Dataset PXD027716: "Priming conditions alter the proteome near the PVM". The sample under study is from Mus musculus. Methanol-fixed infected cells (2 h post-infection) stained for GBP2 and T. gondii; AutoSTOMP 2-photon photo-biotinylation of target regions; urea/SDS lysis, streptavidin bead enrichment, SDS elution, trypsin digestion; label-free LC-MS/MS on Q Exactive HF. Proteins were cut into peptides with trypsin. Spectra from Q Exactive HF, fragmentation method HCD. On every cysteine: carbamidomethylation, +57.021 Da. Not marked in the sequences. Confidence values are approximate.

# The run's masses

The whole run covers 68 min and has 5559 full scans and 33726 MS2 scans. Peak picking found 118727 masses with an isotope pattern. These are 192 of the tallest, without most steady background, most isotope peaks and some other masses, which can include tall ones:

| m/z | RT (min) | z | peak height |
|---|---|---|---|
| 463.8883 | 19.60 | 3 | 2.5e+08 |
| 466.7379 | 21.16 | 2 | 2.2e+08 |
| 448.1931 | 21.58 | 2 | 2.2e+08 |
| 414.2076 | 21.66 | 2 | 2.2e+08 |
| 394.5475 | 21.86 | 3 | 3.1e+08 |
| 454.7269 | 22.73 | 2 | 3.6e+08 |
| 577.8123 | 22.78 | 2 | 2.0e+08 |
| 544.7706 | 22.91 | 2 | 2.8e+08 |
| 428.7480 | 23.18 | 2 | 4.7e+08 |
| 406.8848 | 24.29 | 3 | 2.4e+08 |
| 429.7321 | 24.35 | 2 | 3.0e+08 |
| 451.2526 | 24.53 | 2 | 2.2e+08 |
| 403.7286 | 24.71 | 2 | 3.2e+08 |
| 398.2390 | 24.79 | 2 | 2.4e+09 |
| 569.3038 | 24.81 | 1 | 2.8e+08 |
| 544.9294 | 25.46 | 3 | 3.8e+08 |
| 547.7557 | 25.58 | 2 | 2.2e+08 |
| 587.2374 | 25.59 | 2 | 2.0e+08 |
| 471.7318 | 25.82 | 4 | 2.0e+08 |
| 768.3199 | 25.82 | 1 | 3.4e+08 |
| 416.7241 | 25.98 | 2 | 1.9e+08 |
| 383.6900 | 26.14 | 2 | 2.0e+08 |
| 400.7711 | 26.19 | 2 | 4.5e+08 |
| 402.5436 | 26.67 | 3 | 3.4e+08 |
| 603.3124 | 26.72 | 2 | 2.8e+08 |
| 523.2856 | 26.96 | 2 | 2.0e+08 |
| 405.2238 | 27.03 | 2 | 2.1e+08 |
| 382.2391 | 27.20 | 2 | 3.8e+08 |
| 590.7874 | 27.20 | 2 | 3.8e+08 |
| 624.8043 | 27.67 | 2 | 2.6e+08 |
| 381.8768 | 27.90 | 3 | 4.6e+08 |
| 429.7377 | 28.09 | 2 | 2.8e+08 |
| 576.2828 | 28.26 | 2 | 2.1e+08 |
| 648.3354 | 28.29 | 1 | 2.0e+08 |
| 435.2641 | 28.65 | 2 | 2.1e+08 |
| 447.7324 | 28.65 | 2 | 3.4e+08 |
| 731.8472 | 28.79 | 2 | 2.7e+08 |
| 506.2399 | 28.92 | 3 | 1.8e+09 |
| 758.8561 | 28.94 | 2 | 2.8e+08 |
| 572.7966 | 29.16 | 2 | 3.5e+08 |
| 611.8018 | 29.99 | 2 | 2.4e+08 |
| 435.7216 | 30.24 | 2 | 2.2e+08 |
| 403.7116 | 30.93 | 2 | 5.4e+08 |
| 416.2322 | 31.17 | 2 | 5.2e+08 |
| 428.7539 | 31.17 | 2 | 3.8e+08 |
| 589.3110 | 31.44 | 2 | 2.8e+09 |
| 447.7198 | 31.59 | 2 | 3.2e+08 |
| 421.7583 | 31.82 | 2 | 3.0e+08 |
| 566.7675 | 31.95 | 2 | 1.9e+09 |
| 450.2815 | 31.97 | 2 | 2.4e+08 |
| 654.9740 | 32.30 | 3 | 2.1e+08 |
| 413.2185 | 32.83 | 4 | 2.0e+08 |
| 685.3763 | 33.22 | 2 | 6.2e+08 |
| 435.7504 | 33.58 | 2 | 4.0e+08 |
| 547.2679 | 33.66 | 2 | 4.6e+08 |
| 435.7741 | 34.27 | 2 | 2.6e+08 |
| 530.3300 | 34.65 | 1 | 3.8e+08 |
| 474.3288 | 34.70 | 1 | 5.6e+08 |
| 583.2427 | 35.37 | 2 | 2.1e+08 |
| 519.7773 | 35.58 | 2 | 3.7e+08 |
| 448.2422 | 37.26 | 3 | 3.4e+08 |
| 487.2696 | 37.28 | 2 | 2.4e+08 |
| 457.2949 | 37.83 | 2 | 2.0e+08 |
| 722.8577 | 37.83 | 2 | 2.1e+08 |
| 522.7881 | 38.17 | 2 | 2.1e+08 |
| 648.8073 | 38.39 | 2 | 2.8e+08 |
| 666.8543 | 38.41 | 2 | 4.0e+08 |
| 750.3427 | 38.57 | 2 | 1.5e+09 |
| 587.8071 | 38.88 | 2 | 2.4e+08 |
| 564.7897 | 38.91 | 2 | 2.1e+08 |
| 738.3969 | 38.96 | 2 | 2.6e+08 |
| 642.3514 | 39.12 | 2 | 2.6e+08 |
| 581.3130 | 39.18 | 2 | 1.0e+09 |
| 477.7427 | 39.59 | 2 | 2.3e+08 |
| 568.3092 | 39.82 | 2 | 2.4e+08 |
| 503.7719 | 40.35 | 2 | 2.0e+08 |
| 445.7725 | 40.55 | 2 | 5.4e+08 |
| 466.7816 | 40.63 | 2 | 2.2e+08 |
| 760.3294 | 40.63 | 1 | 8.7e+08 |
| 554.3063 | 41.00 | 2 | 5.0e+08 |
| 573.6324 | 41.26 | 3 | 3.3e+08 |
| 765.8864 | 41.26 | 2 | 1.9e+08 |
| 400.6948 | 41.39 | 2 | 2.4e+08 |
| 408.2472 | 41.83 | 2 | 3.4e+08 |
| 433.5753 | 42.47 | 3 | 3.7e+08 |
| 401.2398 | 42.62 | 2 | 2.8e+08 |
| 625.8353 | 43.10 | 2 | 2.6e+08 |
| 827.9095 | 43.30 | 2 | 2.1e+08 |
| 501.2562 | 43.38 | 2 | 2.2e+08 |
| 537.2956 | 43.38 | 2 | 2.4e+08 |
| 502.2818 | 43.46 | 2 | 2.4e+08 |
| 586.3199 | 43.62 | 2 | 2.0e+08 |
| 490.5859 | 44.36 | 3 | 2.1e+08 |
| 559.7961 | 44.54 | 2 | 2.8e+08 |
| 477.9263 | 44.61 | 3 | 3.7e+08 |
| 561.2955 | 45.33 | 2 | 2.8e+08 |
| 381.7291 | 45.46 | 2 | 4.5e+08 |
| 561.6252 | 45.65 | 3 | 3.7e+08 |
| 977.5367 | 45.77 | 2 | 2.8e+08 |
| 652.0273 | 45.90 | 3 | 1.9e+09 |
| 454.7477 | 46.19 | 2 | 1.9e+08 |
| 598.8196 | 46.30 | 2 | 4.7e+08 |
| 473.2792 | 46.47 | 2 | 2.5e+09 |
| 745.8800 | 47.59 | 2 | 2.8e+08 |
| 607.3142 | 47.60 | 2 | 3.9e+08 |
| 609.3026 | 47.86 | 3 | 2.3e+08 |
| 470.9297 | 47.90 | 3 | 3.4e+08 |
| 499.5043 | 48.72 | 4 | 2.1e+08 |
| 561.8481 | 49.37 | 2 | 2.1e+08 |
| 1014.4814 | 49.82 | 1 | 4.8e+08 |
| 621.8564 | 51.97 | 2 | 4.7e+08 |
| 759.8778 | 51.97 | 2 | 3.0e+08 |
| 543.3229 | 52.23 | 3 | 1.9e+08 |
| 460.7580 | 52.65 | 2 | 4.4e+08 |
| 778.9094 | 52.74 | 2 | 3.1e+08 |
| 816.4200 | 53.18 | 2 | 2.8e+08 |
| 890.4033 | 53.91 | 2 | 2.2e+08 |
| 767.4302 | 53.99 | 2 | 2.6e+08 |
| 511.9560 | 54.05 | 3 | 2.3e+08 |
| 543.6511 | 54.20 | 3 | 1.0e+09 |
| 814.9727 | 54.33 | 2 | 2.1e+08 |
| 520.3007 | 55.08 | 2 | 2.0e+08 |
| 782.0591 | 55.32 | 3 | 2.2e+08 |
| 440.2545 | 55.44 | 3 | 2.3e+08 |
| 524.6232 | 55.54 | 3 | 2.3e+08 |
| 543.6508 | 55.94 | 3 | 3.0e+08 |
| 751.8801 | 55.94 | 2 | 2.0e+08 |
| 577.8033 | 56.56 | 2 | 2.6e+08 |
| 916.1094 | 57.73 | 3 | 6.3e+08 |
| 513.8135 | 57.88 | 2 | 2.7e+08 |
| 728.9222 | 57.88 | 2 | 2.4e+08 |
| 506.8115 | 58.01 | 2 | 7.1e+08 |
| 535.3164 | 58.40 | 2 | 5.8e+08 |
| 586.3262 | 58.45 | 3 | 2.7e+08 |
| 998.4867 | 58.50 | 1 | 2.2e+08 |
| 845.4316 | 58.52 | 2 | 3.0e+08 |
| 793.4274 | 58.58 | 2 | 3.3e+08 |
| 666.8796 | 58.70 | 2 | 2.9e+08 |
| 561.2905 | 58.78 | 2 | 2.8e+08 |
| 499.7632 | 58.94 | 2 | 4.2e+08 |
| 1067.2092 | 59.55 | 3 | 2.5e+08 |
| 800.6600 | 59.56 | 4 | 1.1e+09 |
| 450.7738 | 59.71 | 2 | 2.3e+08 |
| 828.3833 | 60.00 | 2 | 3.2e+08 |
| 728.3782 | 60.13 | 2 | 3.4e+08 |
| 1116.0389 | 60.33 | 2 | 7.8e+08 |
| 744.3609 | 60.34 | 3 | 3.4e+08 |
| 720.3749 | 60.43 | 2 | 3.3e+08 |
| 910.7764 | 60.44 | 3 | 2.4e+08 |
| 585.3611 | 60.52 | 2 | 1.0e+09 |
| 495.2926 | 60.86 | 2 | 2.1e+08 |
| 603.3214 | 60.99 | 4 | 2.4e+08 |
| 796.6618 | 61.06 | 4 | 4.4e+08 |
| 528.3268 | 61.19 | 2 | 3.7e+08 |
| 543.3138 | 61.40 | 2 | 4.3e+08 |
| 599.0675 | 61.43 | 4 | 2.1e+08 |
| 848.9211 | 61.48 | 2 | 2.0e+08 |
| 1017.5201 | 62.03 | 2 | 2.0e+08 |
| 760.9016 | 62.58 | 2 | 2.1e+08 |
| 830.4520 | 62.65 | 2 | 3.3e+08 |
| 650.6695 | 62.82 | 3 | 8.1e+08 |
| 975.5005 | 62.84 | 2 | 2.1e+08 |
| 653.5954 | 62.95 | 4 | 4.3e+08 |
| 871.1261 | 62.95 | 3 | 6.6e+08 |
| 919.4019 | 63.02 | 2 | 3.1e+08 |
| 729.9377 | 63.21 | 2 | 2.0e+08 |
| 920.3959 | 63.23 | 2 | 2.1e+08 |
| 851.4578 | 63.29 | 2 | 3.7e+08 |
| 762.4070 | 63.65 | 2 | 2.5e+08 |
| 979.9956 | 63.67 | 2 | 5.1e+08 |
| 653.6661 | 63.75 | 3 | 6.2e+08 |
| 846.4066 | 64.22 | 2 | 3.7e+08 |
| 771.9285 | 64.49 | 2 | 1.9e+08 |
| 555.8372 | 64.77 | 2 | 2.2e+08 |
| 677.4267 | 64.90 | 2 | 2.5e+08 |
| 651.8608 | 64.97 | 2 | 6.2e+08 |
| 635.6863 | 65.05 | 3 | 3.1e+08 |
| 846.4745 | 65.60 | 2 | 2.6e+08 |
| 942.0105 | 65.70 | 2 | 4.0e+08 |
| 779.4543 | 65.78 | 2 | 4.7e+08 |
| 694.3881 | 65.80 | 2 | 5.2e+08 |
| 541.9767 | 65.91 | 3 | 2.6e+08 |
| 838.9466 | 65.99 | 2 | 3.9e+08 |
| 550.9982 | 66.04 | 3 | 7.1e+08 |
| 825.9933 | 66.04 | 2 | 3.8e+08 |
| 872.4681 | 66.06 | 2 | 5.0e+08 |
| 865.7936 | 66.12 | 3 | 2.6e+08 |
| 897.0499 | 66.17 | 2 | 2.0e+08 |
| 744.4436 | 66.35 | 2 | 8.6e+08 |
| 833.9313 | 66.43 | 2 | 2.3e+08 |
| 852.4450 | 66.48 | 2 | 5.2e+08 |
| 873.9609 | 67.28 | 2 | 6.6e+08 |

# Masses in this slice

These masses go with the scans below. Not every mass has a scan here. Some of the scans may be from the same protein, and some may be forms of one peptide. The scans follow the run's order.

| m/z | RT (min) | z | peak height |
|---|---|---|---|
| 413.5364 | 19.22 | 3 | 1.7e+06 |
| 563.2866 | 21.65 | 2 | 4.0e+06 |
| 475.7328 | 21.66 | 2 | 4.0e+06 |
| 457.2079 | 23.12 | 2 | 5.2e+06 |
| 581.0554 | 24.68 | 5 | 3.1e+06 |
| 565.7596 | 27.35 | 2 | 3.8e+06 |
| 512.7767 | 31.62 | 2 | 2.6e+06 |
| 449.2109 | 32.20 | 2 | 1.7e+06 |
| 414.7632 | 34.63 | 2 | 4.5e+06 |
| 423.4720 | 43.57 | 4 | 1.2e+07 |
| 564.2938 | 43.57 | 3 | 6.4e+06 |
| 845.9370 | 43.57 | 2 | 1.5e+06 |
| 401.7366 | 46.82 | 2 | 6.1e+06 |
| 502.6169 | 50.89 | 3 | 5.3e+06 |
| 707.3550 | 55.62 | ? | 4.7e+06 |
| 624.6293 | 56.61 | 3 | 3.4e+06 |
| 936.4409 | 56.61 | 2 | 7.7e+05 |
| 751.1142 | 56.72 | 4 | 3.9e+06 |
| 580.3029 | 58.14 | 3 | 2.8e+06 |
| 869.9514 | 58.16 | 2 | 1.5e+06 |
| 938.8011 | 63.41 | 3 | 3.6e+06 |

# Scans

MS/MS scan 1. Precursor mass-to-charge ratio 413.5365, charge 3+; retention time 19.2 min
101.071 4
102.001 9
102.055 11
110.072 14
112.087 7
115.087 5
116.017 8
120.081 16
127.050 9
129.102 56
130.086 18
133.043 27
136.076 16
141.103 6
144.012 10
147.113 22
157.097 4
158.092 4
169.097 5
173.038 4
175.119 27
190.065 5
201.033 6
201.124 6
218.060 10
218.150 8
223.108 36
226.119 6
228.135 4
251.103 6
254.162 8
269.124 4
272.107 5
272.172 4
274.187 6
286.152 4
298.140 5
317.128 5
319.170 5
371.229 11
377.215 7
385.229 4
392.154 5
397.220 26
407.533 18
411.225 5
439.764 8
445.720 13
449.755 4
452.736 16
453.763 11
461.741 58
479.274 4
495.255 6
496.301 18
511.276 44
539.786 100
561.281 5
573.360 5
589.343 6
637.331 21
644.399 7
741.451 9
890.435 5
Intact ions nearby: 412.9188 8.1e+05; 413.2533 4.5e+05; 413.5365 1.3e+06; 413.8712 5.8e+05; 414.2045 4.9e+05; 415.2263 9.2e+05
Sequence: CGVERPYTTR
Confidence: 0.99
Source protein: Dedicator of cytokinesis protein 10 (Dock10, Q8BZN6)
Peak identities: imm E (102.055); imm R-NH3 (112.087); int(GV-CO) (129.102); a1 (133.043); imm Y (136.076); int(GV) (157.097); y1-NH3 (158.092); y1 (175.119); a2 (190.065); b2 (218.060); int(ER) (286.152); b3 (317.128); y5(2+) (319.170); y3 (377.215); y6(2+) (397.220); precursor-H2O(3+) (407.533); y7-H2O(2+) (452.736); y7(2+) (461.741); y8(2+) (511.276); y9(2+) (539.786); y5 (637.331)
Likely co-fragmented peptide: RPNKPAELIAK [z=3] - y1 (147.113); y2 (218.150); b2 (254.162); b4 (496.301); y5 (573.360); y6 (644.399); y7 (741.451)

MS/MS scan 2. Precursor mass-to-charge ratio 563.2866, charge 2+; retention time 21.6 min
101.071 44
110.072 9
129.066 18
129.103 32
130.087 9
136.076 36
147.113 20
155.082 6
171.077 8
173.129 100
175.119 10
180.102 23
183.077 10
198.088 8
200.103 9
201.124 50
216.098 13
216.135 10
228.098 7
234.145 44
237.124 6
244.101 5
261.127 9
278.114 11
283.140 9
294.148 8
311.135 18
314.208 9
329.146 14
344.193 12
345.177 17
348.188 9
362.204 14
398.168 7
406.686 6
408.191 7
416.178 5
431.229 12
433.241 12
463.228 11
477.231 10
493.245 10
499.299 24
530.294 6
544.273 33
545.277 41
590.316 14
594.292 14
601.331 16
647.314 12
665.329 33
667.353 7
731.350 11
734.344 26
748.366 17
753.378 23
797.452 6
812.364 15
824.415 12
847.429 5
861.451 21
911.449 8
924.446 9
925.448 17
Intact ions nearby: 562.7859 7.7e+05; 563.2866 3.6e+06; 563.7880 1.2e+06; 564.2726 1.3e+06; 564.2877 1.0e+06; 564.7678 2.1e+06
Sequence: TVLM[Oxidation]ATAQM[Oxidation]K
Confidence: 0.99
Source protein: Dedicator of cytokinesis protein 10 (Dock10, Q8BZN6) (or a close relative)
Peak identities: imm Q (101.071); y1-H2O (129.103); y1-NH3 (130.087); y1 (147.113); a2 (173.129); b2 (201.124); y2 (294.148); b3 (314.208); y7(2+) (406.686); y8-CH4SO(2+) (431.229); y8(2+) (463.228); y4 (493.245); y5-CH4SO (530.294); y5 (594.292); y6-CH4SO (601.331); y6-H2O (647.314); y6 (665.329); y7-CH4SO (748.366); y7 (812.364); y8-CH4SO (861.451); y8 (925.448)

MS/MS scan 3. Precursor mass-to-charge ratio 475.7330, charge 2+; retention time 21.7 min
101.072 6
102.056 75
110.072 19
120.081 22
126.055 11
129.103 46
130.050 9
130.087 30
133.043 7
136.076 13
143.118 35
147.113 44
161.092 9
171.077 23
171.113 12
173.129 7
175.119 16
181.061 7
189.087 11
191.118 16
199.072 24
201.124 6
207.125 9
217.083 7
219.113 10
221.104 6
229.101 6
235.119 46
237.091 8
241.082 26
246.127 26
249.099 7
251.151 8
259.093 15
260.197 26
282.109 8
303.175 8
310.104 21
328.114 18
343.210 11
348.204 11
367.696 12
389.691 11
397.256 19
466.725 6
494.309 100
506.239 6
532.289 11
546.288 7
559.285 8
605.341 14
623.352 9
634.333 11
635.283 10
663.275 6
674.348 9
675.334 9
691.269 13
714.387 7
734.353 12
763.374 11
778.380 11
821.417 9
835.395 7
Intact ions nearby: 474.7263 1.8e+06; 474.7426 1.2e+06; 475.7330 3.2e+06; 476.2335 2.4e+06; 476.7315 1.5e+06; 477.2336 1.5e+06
Sequence: [Gln->pyro-Glu]-QSEEPHIK
Confidence: 0.99
Source protein: Dedicator of cytokinesis protein 10 (Dock10, Q8BZN6)
Peak identities: imm Q (101.072); imm E (102.056); imm H (110.072); y1-H2O (129.103); y1-NH3 (130.087); y1 (147.113); a2 (171.077); b2-H2O (181.061); b2 (199.072); y2 (260.197); y5-H2O(2+) (303.175); b3-H2O (310.104); b3 (328.114); int(PHI) (348.204); y6-H2O(2+) (367.696); y3 (397.256); precursor-H2O(2+) (466.725); y4 (494.309); y5-H2O (605.341); y5 (623.352); a6 (663.275); b6 (691.269); y7-H2O (821.417)

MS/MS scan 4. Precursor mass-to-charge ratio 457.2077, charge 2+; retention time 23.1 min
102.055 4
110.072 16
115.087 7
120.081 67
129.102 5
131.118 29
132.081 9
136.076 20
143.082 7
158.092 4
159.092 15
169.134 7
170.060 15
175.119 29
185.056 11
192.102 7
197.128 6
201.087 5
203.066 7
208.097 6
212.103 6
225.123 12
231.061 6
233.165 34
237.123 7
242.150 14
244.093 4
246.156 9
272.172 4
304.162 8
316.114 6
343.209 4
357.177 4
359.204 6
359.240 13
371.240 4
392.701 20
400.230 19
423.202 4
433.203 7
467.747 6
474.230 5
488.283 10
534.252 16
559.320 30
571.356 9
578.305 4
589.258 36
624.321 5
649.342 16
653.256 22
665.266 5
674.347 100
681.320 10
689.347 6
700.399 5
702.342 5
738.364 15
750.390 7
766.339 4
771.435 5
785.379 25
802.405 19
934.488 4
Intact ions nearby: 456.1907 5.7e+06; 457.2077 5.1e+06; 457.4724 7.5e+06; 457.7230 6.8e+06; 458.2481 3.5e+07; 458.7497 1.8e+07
Sequence: FIDDTM[Oxidation]R
Confidence: 0.98
Source protein: 1-phosphatidylinositol 4,5-bisphosphate phosphodiesterase gamma-2 (Plcg2, Q8CIH5)
Peak identities: imm F (120.081); y1-NH3 (158.092); y1 (175.119); a2 (233.165); y3-CH4SO (359.204); y3 (423.202); y4-CH4SO (474.230); y5-CH4SO (589.258); y5 (653.256); y6-CH4SO (702.342); y6 (766.339)
Likely co-fragmented peptide: WATHGEPNPVNSHPQR [z=4] - y3 (400.230); y5 (624.321); y6 (738.364); y8 (934.488)

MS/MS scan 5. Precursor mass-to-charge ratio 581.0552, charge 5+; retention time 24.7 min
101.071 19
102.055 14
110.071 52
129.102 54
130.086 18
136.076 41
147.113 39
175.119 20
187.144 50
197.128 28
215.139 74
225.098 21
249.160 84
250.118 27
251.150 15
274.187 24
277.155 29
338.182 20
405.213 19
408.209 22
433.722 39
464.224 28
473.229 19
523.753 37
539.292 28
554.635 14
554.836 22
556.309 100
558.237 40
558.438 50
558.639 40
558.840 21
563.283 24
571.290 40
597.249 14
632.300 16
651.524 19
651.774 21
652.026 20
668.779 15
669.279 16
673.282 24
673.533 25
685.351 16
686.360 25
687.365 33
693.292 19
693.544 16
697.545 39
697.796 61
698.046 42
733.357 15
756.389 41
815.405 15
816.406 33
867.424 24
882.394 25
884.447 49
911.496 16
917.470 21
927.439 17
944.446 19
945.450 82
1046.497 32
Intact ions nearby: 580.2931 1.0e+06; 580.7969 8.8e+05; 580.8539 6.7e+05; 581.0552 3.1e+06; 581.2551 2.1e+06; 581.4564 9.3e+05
Sequence: LPSHSFEVDHEDADKDEDTTSHSSSK via the M+1 peak
Confidence: 0.60
Source protein: Dedicator of cytokinesis protein 10 (Dock10, Q8BZN6), if the peptide is right
Peak identities: imm E (102.055); imm H (110.071); y1-H2O (129.102); y1-NH3 (130.086); y1 (147.113); y4 (408.209); y25(5+) (558.237); y25(5+)+i (558.438); y25(5+)+2i (558.639); y25(5+)+3i (558.840); y11(2+) (597.249); y6 (632.300)

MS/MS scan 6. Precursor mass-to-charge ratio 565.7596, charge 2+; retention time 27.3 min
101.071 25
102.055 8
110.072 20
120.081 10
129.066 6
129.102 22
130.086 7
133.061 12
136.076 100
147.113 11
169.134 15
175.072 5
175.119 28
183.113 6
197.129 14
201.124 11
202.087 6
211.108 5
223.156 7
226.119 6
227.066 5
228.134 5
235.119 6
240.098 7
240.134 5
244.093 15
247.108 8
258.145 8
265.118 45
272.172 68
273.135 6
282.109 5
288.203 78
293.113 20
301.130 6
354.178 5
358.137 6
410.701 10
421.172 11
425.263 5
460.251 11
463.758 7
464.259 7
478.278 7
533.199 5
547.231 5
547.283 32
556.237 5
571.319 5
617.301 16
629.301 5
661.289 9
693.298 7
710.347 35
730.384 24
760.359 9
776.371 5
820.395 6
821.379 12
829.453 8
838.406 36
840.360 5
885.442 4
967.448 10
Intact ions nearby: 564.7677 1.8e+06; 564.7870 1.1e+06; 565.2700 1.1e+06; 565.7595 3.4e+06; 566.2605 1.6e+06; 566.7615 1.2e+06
Sequence: YEQYSGDIR
Confidence: 0.99
Source protein: Dedicator of cytokinesis protein 10 (Dock10, Q8BZN6)
Peak identities: imm Q (101.071); imm E (102.055); imm Y (136.076); y1 (175.119); a2 (265.118); y2 (288.203); b2 (293.113); y7-H2O(2+) (410.701); b3 (421.172); y4 (460.251); y5 (547.283); y6 (710.347); y7-H2O (820.395); y7-NH3 (821.379); y7 (838.406); y8 (967.448)

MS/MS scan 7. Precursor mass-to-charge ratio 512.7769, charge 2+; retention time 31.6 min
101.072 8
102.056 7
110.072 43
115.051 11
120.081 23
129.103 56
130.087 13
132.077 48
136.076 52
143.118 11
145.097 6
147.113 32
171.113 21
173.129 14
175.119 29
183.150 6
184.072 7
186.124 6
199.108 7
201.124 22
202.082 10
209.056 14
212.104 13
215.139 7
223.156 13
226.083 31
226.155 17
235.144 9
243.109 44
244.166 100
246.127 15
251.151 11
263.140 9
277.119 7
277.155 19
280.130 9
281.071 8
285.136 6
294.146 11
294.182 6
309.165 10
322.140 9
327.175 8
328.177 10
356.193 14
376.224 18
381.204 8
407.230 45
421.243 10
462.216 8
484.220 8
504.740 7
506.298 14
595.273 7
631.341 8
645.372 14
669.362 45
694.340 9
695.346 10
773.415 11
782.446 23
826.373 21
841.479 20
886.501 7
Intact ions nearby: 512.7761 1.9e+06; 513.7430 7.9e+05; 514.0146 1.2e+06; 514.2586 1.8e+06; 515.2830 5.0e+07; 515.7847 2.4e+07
Sequence: NQIYVYPK
Confidence: 0.99
Source protein: Dedicator of cytokinesis protein 10 (Dock10, Q8BZN6)
Peak identities: imm Q (101.072); y1-H2O (129.103); y1-NH3 (130.087); imm Y (136.076); y1 (147.113); b2-NH3 (226.083); y2-H2O (226.155); b2 (243.109); y2 (244.166); b3 (356.193); int(IYV) (376.224); y3 (407.230); y4 (506.298); y5 (669.362); y6 (782.446)

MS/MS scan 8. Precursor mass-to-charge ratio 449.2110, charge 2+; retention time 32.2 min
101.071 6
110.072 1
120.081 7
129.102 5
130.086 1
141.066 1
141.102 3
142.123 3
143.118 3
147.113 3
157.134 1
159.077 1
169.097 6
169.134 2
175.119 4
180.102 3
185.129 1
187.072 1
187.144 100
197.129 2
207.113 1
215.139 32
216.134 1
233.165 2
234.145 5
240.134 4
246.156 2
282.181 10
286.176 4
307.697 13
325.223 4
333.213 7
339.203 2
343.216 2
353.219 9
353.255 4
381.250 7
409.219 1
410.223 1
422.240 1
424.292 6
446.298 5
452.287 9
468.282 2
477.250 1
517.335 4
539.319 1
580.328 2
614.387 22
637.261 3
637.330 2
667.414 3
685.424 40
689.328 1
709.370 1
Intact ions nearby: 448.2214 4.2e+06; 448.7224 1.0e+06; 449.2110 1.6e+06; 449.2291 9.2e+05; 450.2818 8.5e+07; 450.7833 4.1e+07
Sequence: FIDDTMR
Confidence: 0.90
Source protein: 1-phosphatidylinositol 4,5-bisphosphate phosphodiesterase gamma-2 (Plcg2, Q8CIH5)
Peak identities: imm F (120.081); y1 (175.119); a2 (233.165); y5 (637.261)

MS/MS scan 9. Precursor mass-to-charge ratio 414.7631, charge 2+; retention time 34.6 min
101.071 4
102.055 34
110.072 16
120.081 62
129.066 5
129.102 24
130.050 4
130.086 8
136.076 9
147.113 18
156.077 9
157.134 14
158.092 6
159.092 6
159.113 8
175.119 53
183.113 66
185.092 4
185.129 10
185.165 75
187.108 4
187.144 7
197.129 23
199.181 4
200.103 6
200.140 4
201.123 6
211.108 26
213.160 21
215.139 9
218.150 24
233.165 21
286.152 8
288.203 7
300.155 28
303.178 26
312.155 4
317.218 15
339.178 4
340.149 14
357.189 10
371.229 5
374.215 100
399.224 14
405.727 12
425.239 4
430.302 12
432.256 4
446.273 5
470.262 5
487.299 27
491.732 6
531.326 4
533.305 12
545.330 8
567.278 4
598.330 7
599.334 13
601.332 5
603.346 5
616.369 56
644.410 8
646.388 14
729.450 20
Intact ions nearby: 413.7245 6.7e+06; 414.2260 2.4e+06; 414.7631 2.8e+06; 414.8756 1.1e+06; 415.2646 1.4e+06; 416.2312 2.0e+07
Sequence: VLADIVAK
Confidence: 0.99
Source protein: Dedicator of cytokinesis protein 10 (Dock10, Q8BZN6)
Peak identities: y1-H2O (129.102); y1-NH3 (130.086); y1 (147.113); a2 (185.165); y2-H2O (200.140); y2-NH3 (201.123); b2 (213.160); y2 (218.150); int(LAD) (300.155); y3 (317.218); a4 (371.229); b4 (399.224); y4 (430.302); y5 (545.330); y6 (616.369); y7 (729.450)

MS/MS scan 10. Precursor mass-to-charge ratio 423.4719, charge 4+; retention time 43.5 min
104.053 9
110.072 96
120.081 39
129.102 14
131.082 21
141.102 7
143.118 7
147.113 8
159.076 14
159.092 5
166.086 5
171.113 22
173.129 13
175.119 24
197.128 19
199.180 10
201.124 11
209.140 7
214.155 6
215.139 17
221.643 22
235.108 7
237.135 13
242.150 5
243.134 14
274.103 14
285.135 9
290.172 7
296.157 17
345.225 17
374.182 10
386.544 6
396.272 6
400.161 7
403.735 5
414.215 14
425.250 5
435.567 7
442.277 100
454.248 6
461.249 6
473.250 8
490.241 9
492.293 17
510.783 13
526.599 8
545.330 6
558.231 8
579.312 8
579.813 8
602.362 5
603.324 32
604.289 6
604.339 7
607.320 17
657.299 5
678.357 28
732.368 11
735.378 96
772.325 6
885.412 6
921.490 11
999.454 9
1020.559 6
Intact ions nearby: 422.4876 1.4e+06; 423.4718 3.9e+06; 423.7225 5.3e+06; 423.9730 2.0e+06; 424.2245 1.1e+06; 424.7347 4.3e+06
Sequence: ISADFHVDLNHPAVR
Confidence: 0.99
Source protein: Dedicator of cytokinesis protein 10 (Dock10, Q8BZN6)
Peak identities: imm H (110.072); imm F (120.081); int(SA-CO) (131.082); int(AV-CO) (143.118); int(SA) (159.076); int(AV) (171.113); a2 (173.129); y1 (175.119); b2 (201.124); int(HV-CO) (209.140); y4(2+) (221.643); int(HV) (237.135); int(SAD) (274.103); int(FH) (285.135); y5(2+) (290.172); y3 (345.225); y10(3+) (386.544); int(DFH) (400.161); y7(2+) (403.735); y4-NH3 (425.250); y11(3+) (435.567); y4 (442.277); y8(2+) (461.249); y9(2+) (510.783); y14(3+) (526.599); y10(2+) (579.312); y10(2+)+i (579.813); b8 (885.412); y8 (921.490); y9 (1020.559)

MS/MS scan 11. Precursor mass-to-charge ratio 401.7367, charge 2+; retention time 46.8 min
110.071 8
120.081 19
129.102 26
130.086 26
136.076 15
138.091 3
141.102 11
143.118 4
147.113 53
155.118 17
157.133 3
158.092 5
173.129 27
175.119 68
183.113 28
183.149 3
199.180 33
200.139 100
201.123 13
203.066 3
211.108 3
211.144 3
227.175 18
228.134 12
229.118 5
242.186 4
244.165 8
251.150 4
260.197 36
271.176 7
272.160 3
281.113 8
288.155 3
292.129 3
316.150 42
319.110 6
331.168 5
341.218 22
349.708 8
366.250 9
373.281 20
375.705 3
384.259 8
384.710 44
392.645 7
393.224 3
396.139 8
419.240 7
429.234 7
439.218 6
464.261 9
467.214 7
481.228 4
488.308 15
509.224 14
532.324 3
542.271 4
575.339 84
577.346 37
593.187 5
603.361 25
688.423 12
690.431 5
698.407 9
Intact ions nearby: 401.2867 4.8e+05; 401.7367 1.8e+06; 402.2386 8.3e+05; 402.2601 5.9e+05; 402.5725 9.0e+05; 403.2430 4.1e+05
Sequence: NLSDLLK
Confidence: 0.98
Source protein: Dedicator of cytokinesis protein 10 (Dock10, Q8BZN6) (or a close relative)
Peak identities: y1-H2O (129.102); y1-NH3 (130.086); y1 (147.113); a2 (200.139); b2-NH3 (211.108); b2 (228.134); y2-H2O (242.186); y2 (260.197); int(LSD) (316.150); y3 (373.281); precursor-NH3(2+) (393.224); int(LSDL) (429.234); y4 (488.308); y5 (575.339); y6 (688.423)

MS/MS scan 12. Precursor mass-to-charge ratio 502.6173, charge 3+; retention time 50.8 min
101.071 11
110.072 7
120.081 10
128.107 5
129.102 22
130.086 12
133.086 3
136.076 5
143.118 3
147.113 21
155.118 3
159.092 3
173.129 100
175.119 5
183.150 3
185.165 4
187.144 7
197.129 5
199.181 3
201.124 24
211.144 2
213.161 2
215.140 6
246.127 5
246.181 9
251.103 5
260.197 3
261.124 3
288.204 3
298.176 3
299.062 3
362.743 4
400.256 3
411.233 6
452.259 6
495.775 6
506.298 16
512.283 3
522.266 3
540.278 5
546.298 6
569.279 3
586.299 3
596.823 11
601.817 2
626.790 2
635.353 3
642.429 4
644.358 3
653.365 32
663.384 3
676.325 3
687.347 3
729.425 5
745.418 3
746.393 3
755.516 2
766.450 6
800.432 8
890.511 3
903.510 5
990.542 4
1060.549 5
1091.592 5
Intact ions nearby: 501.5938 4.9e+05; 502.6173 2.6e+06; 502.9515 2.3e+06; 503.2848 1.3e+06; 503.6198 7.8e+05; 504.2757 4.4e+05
Sequence: TVLTTSHLFPYVK
Confidence: 0.99
Source protein: Dedicator of cytokinesis protein 10 (Dock10, Q8BZN6)
Peak identities: imm H (110.072); imm F (120.081); y1-H2O (129.102); y1-NH3 (130.086); imm Y (136.076); y1 (147.113); a2 (173.129); int(VL-CO) (185.165); int(LT-CO) (187.144); int(LT-H2O) (197.129); b2 (201.124); int(VL) (213.161); int(LT) (215.140); y2 (246.181); int(PY) (261.124); y7(2+) (452.259); y8(2+) (495.775); y4 (506.298); y9(2+) (546.298); y10(2+) (596.823); y11-H2O(2+) (644.358); y5 (653.365); y6 (766.450); y7 (903.510); y8 (990.542); y9 (1091.592)

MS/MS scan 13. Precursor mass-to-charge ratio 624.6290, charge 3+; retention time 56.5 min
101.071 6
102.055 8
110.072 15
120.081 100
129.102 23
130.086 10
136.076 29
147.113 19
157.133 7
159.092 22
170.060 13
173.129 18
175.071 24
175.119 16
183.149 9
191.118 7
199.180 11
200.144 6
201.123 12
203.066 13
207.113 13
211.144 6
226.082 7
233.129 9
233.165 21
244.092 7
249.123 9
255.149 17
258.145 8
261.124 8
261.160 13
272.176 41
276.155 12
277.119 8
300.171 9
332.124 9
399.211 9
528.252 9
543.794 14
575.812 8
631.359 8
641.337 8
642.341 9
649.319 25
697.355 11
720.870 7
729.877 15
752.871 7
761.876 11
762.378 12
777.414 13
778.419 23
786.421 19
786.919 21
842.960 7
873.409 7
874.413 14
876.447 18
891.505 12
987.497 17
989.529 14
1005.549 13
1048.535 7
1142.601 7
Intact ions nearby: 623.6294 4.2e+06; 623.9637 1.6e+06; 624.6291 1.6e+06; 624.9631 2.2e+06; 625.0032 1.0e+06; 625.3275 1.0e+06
Sequence: DSFENELM[Oxidation]IKPFEEK
Confidence: 0.99
Source protein: Dedicator of cytokinesis protein 10 (Dock10, Q8BZN6)
Peak identities: imm E (102.055); imm F (120.081); y1-H2O (129.102); y1-NH3 (130.086); y1 (147.113); a2 (175.071); b2 (203.066); y2-H2O (258.145); y2 (276.155); b3-H2O (332.124); y9(2+) (575.812); y5 (649.319); y11(2+) (697.355); y12-CH4SO(2+) (729.877); y12-H2O(2+) (752.871); y12(2+) (761.876); y12(2+)+i (762.378); y6 (777.414)
Likely co-fragmented peptide: WILSQTHNIFTQAGVR [z=3] - y1 (175.119); b2 (300.171); y7 (778.419); y8 (891.505); y9 (1005.549); y10 (1142.601)

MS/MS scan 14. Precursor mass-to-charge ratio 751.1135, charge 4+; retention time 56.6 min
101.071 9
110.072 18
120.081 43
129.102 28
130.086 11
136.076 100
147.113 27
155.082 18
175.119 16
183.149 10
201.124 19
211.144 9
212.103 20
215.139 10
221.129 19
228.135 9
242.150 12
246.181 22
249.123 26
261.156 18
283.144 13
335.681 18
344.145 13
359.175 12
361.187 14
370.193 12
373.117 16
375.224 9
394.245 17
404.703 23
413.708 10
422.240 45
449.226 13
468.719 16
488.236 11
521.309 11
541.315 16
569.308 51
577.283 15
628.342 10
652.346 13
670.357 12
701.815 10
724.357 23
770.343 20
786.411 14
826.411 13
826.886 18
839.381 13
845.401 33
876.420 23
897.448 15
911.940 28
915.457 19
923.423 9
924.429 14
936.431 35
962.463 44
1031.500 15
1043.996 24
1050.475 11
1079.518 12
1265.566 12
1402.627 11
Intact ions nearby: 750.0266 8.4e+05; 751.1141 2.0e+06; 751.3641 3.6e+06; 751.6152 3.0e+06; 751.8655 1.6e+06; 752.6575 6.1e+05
Sequence: PGGPLFTSSAYTAVLHHSQNPDFSDEVK
Confidence: 0.99
Source protein: Dedicator of cytokinesis protein 10 (Dock10, Q8BZN6)
Peak identities: imm Q (101.071); imm H (110.072); imm F (120.081); y1-H2O (129.102); y1-NH3 (130.086); imm Y (136.076); y1 (147.113); b2 (155.082); int(PL-CO) (183.149); int(PL) (211.144); b3 (212.103); int(FT-CO) (221.129); y2 (246.181); int(FT) (249.123); int(DEV) (344.145); y3 (375.224); a5 (394.245); b5 (422.240); y8(2+) (468.719); a6 (541.315); b6 (569.308); y5 (577.283); b7-H2O (652.346); b7 (670.357); y12(2+) (701.815); y6 (724.357); y13(2+) (770.343); b9-H2O (826.411); y14(2+) (826.886); y7 (839.381); y15(2+) (876.420); b10-H2O (897.448); y16(2+) (911.940); b10 (915.457); y8 (936.431); y17(2+) (962.463); y18(2+) (1043.996); y9 (1050.475); y19(2+) (1079.518); y11 (1265.566); y12 (1402.627)

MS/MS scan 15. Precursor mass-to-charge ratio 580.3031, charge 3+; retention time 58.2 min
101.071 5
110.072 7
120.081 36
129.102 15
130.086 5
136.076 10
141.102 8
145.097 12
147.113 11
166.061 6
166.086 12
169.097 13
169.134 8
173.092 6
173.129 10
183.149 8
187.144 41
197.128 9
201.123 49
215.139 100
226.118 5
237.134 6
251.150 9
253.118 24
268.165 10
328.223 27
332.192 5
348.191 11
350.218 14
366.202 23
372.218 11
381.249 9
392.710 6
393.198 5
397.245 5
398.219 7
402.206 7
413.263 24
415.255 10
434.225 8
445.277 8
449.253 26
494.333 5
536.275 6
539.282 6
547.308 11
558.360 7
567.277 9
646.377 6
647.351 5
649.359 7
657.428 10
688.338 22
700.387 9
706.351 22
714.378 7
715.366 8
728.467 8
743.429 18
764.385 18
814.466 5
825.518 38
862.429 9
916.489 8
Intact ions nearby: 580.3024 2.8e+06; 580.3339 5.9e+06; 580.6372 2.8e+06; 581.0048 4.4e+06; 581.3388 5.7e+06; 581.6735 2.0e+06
Sequence: TADKIEGFLDIM[Oxidation]EIK
Confidence: 0.90
Source protein: 1-phosphatidylinositol 4,5-bisphosphate phosphodiesterase gamma-2 (Plcg2, Q8CIH5)
Peak identities: imm F (120.081); y1-H2O (129.102); y1-NH3 (130.086); a2 (145.097); y1 (147.113); b2 (173.092); y4 (536.275); y5 (649.359); y6-CH4SO (700.387); b7 (715.366); y6 (764.385); b8 (862.429)

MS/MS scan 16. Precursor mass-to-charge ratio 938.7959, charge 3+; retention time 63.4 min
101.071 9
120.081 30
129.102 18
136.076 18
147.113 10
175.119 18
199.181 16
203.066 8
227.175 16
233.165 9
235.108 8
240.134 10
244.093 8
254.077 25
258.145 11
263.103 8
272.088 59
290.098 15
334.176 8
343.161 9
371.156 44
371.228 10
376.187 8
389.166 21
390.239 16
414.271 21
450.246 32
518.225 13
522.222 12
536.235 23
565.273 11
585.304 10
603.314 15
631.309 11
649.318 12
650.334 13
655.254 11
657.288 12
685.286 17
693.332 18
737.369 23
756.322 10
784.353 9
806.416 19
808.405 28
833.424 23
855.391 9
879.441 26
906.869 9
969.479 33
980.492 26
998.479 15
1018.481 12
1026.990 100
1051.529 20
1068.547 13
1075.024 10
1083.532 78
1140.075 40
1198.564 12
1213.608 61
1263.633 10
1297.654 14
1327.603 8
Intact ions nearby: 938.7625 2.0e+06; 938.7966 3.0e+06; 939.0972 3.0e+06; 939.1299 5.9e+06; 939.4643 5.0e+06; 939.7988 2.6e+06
Sequence: DSSVFILGNTDRPDASAVYLQDFQR
Confidence: 0.99
Source protein: 1-phosphatidylinositol 4,5-bisphosphate phosphodiesterase gamma-2 (Plcg2, Q8CIH5)
Peak identities: imm Q (101.071); imm F (120.081); imm Y (136.076); y1 (175.119); int(IL-CO) (199.181); b2 (203.066); int(IL) (227.175); int(DF-CO) (235.108); int(SAV-H2O) (240.134); int(QD) (244.093); int(SAV) (258.145); int(DF) (263.103); b3-H2O (272.088); b3 (290.098); int(SVF) (334.176); b4-H2O (371.156); b4 (389.166); y3 (450.246); b5-H2O (518.225); b5 (536.235); y4 (565.273); b6-H2O (631.309); b6 (649.318); y5 (693.332); y6 (806.416); y14(2+) (833.424); y7 (969.479); y17(2+) (998.479); y18-NH3(2+) (1018.481); y18(2+) (1026.990); y8-NH3 (1051.529); y8 (1068.547); y19-NH3(2+) (1075.024); y19(2+) (1083.532); y20(2+) (1140.075); y21(2+) (1213.608); y11 (1297.654)

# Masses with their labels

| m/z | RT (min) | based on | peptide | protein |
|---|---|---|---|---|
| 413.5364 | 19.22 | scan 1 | CGVERPYTTR | Dock10 |
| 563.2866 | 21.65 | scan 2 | TVLM[Oxidation]ATAQM[Oxidation]K | Dock10 (or a close relative) |
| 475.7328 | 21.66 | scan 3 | [Gln->pyro-Glu]-QSEEPHIK | Dock10 |
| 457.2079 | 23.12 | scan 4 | FIDDTM[Oxidation]R | Plcg2 |
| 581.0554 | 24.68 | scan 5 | LPSHSFEVDHEDADKDEDTTSHSSSK via the M+1 peak (uncertain) | Dock10, if the peptide is right |
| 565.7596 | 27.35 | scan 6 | YEQYSGDIR | Dock10 |
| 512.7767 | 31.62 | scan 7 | NQIYVYPK | Dock10 |
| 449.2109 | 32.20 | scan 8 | FIDDTMR | Plcg2 |
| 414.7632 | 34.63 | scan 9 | VLADIVAK | Dock10 |
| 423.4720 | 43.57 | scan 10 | ISADFHVDLNHPAVR | Dock10 |
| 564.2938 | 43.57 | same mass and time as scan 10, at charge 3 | ISADFHVDLNHPAVR | Dock10 |
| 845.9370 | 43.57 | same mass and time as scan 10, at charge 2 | ISADFHVDLNHPAVR | Dock10 |
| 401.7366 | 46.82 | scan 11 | NLSDLLK | Dock10 (or a close relative) |
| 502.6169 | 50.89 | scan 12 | TVLTTSHLFPYVK | Dock10 |
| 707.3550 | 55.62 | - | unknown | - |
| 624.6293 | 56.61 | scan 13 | DSFENELM[Oxidation]IKPFEEK | Dock10 |
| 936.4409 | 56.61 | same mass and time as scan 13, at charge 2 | DSFENELM[Oxidation]IKPFEEK | Dock10 |
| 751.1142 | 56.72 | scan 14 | PGGPLFTSSAYTAVLHHSQNPDFSDEVK | Dock10 |
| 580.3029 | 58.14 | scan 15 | TADKIEGFLDIM[Oxidation]EIK | Plcg2 |
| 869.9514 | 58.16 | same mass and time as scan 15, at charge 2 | TADKIEGFLDIM[Oxidation]EIK | Plcg2 |
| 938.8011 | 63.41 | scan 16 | DSSVFILGNTDRPDASAVYLQDFQR | Plcg2 |

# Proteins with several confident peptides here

- Scans 1, 2, 3, 6, 7, 9, 10, 11, 12, 13 and 14: 11 peptides of Dedicator of cytokinesis protein 10 (Dock10, Q8BZN6). These scans cover residues 127-135, 375-389, 438-452, 474-481, 673-680, 720-747, 928-935, 970-976, 1663-1672, 2001-2013 and 2158-2167 of its 2187 residues. 2 of the peptides could also come from a close relative. Scan 5 may belong here too.
- Scans 4, 8, 15 and 16: 3 peptides of 1-phosphatidylinositol 4,5-bisphosphate phosphodiesterase gamma-2 (Plcg2, Q8CIH5). These scans cover residues 57-71, 224-248 and 272-278 of its 1265 residues.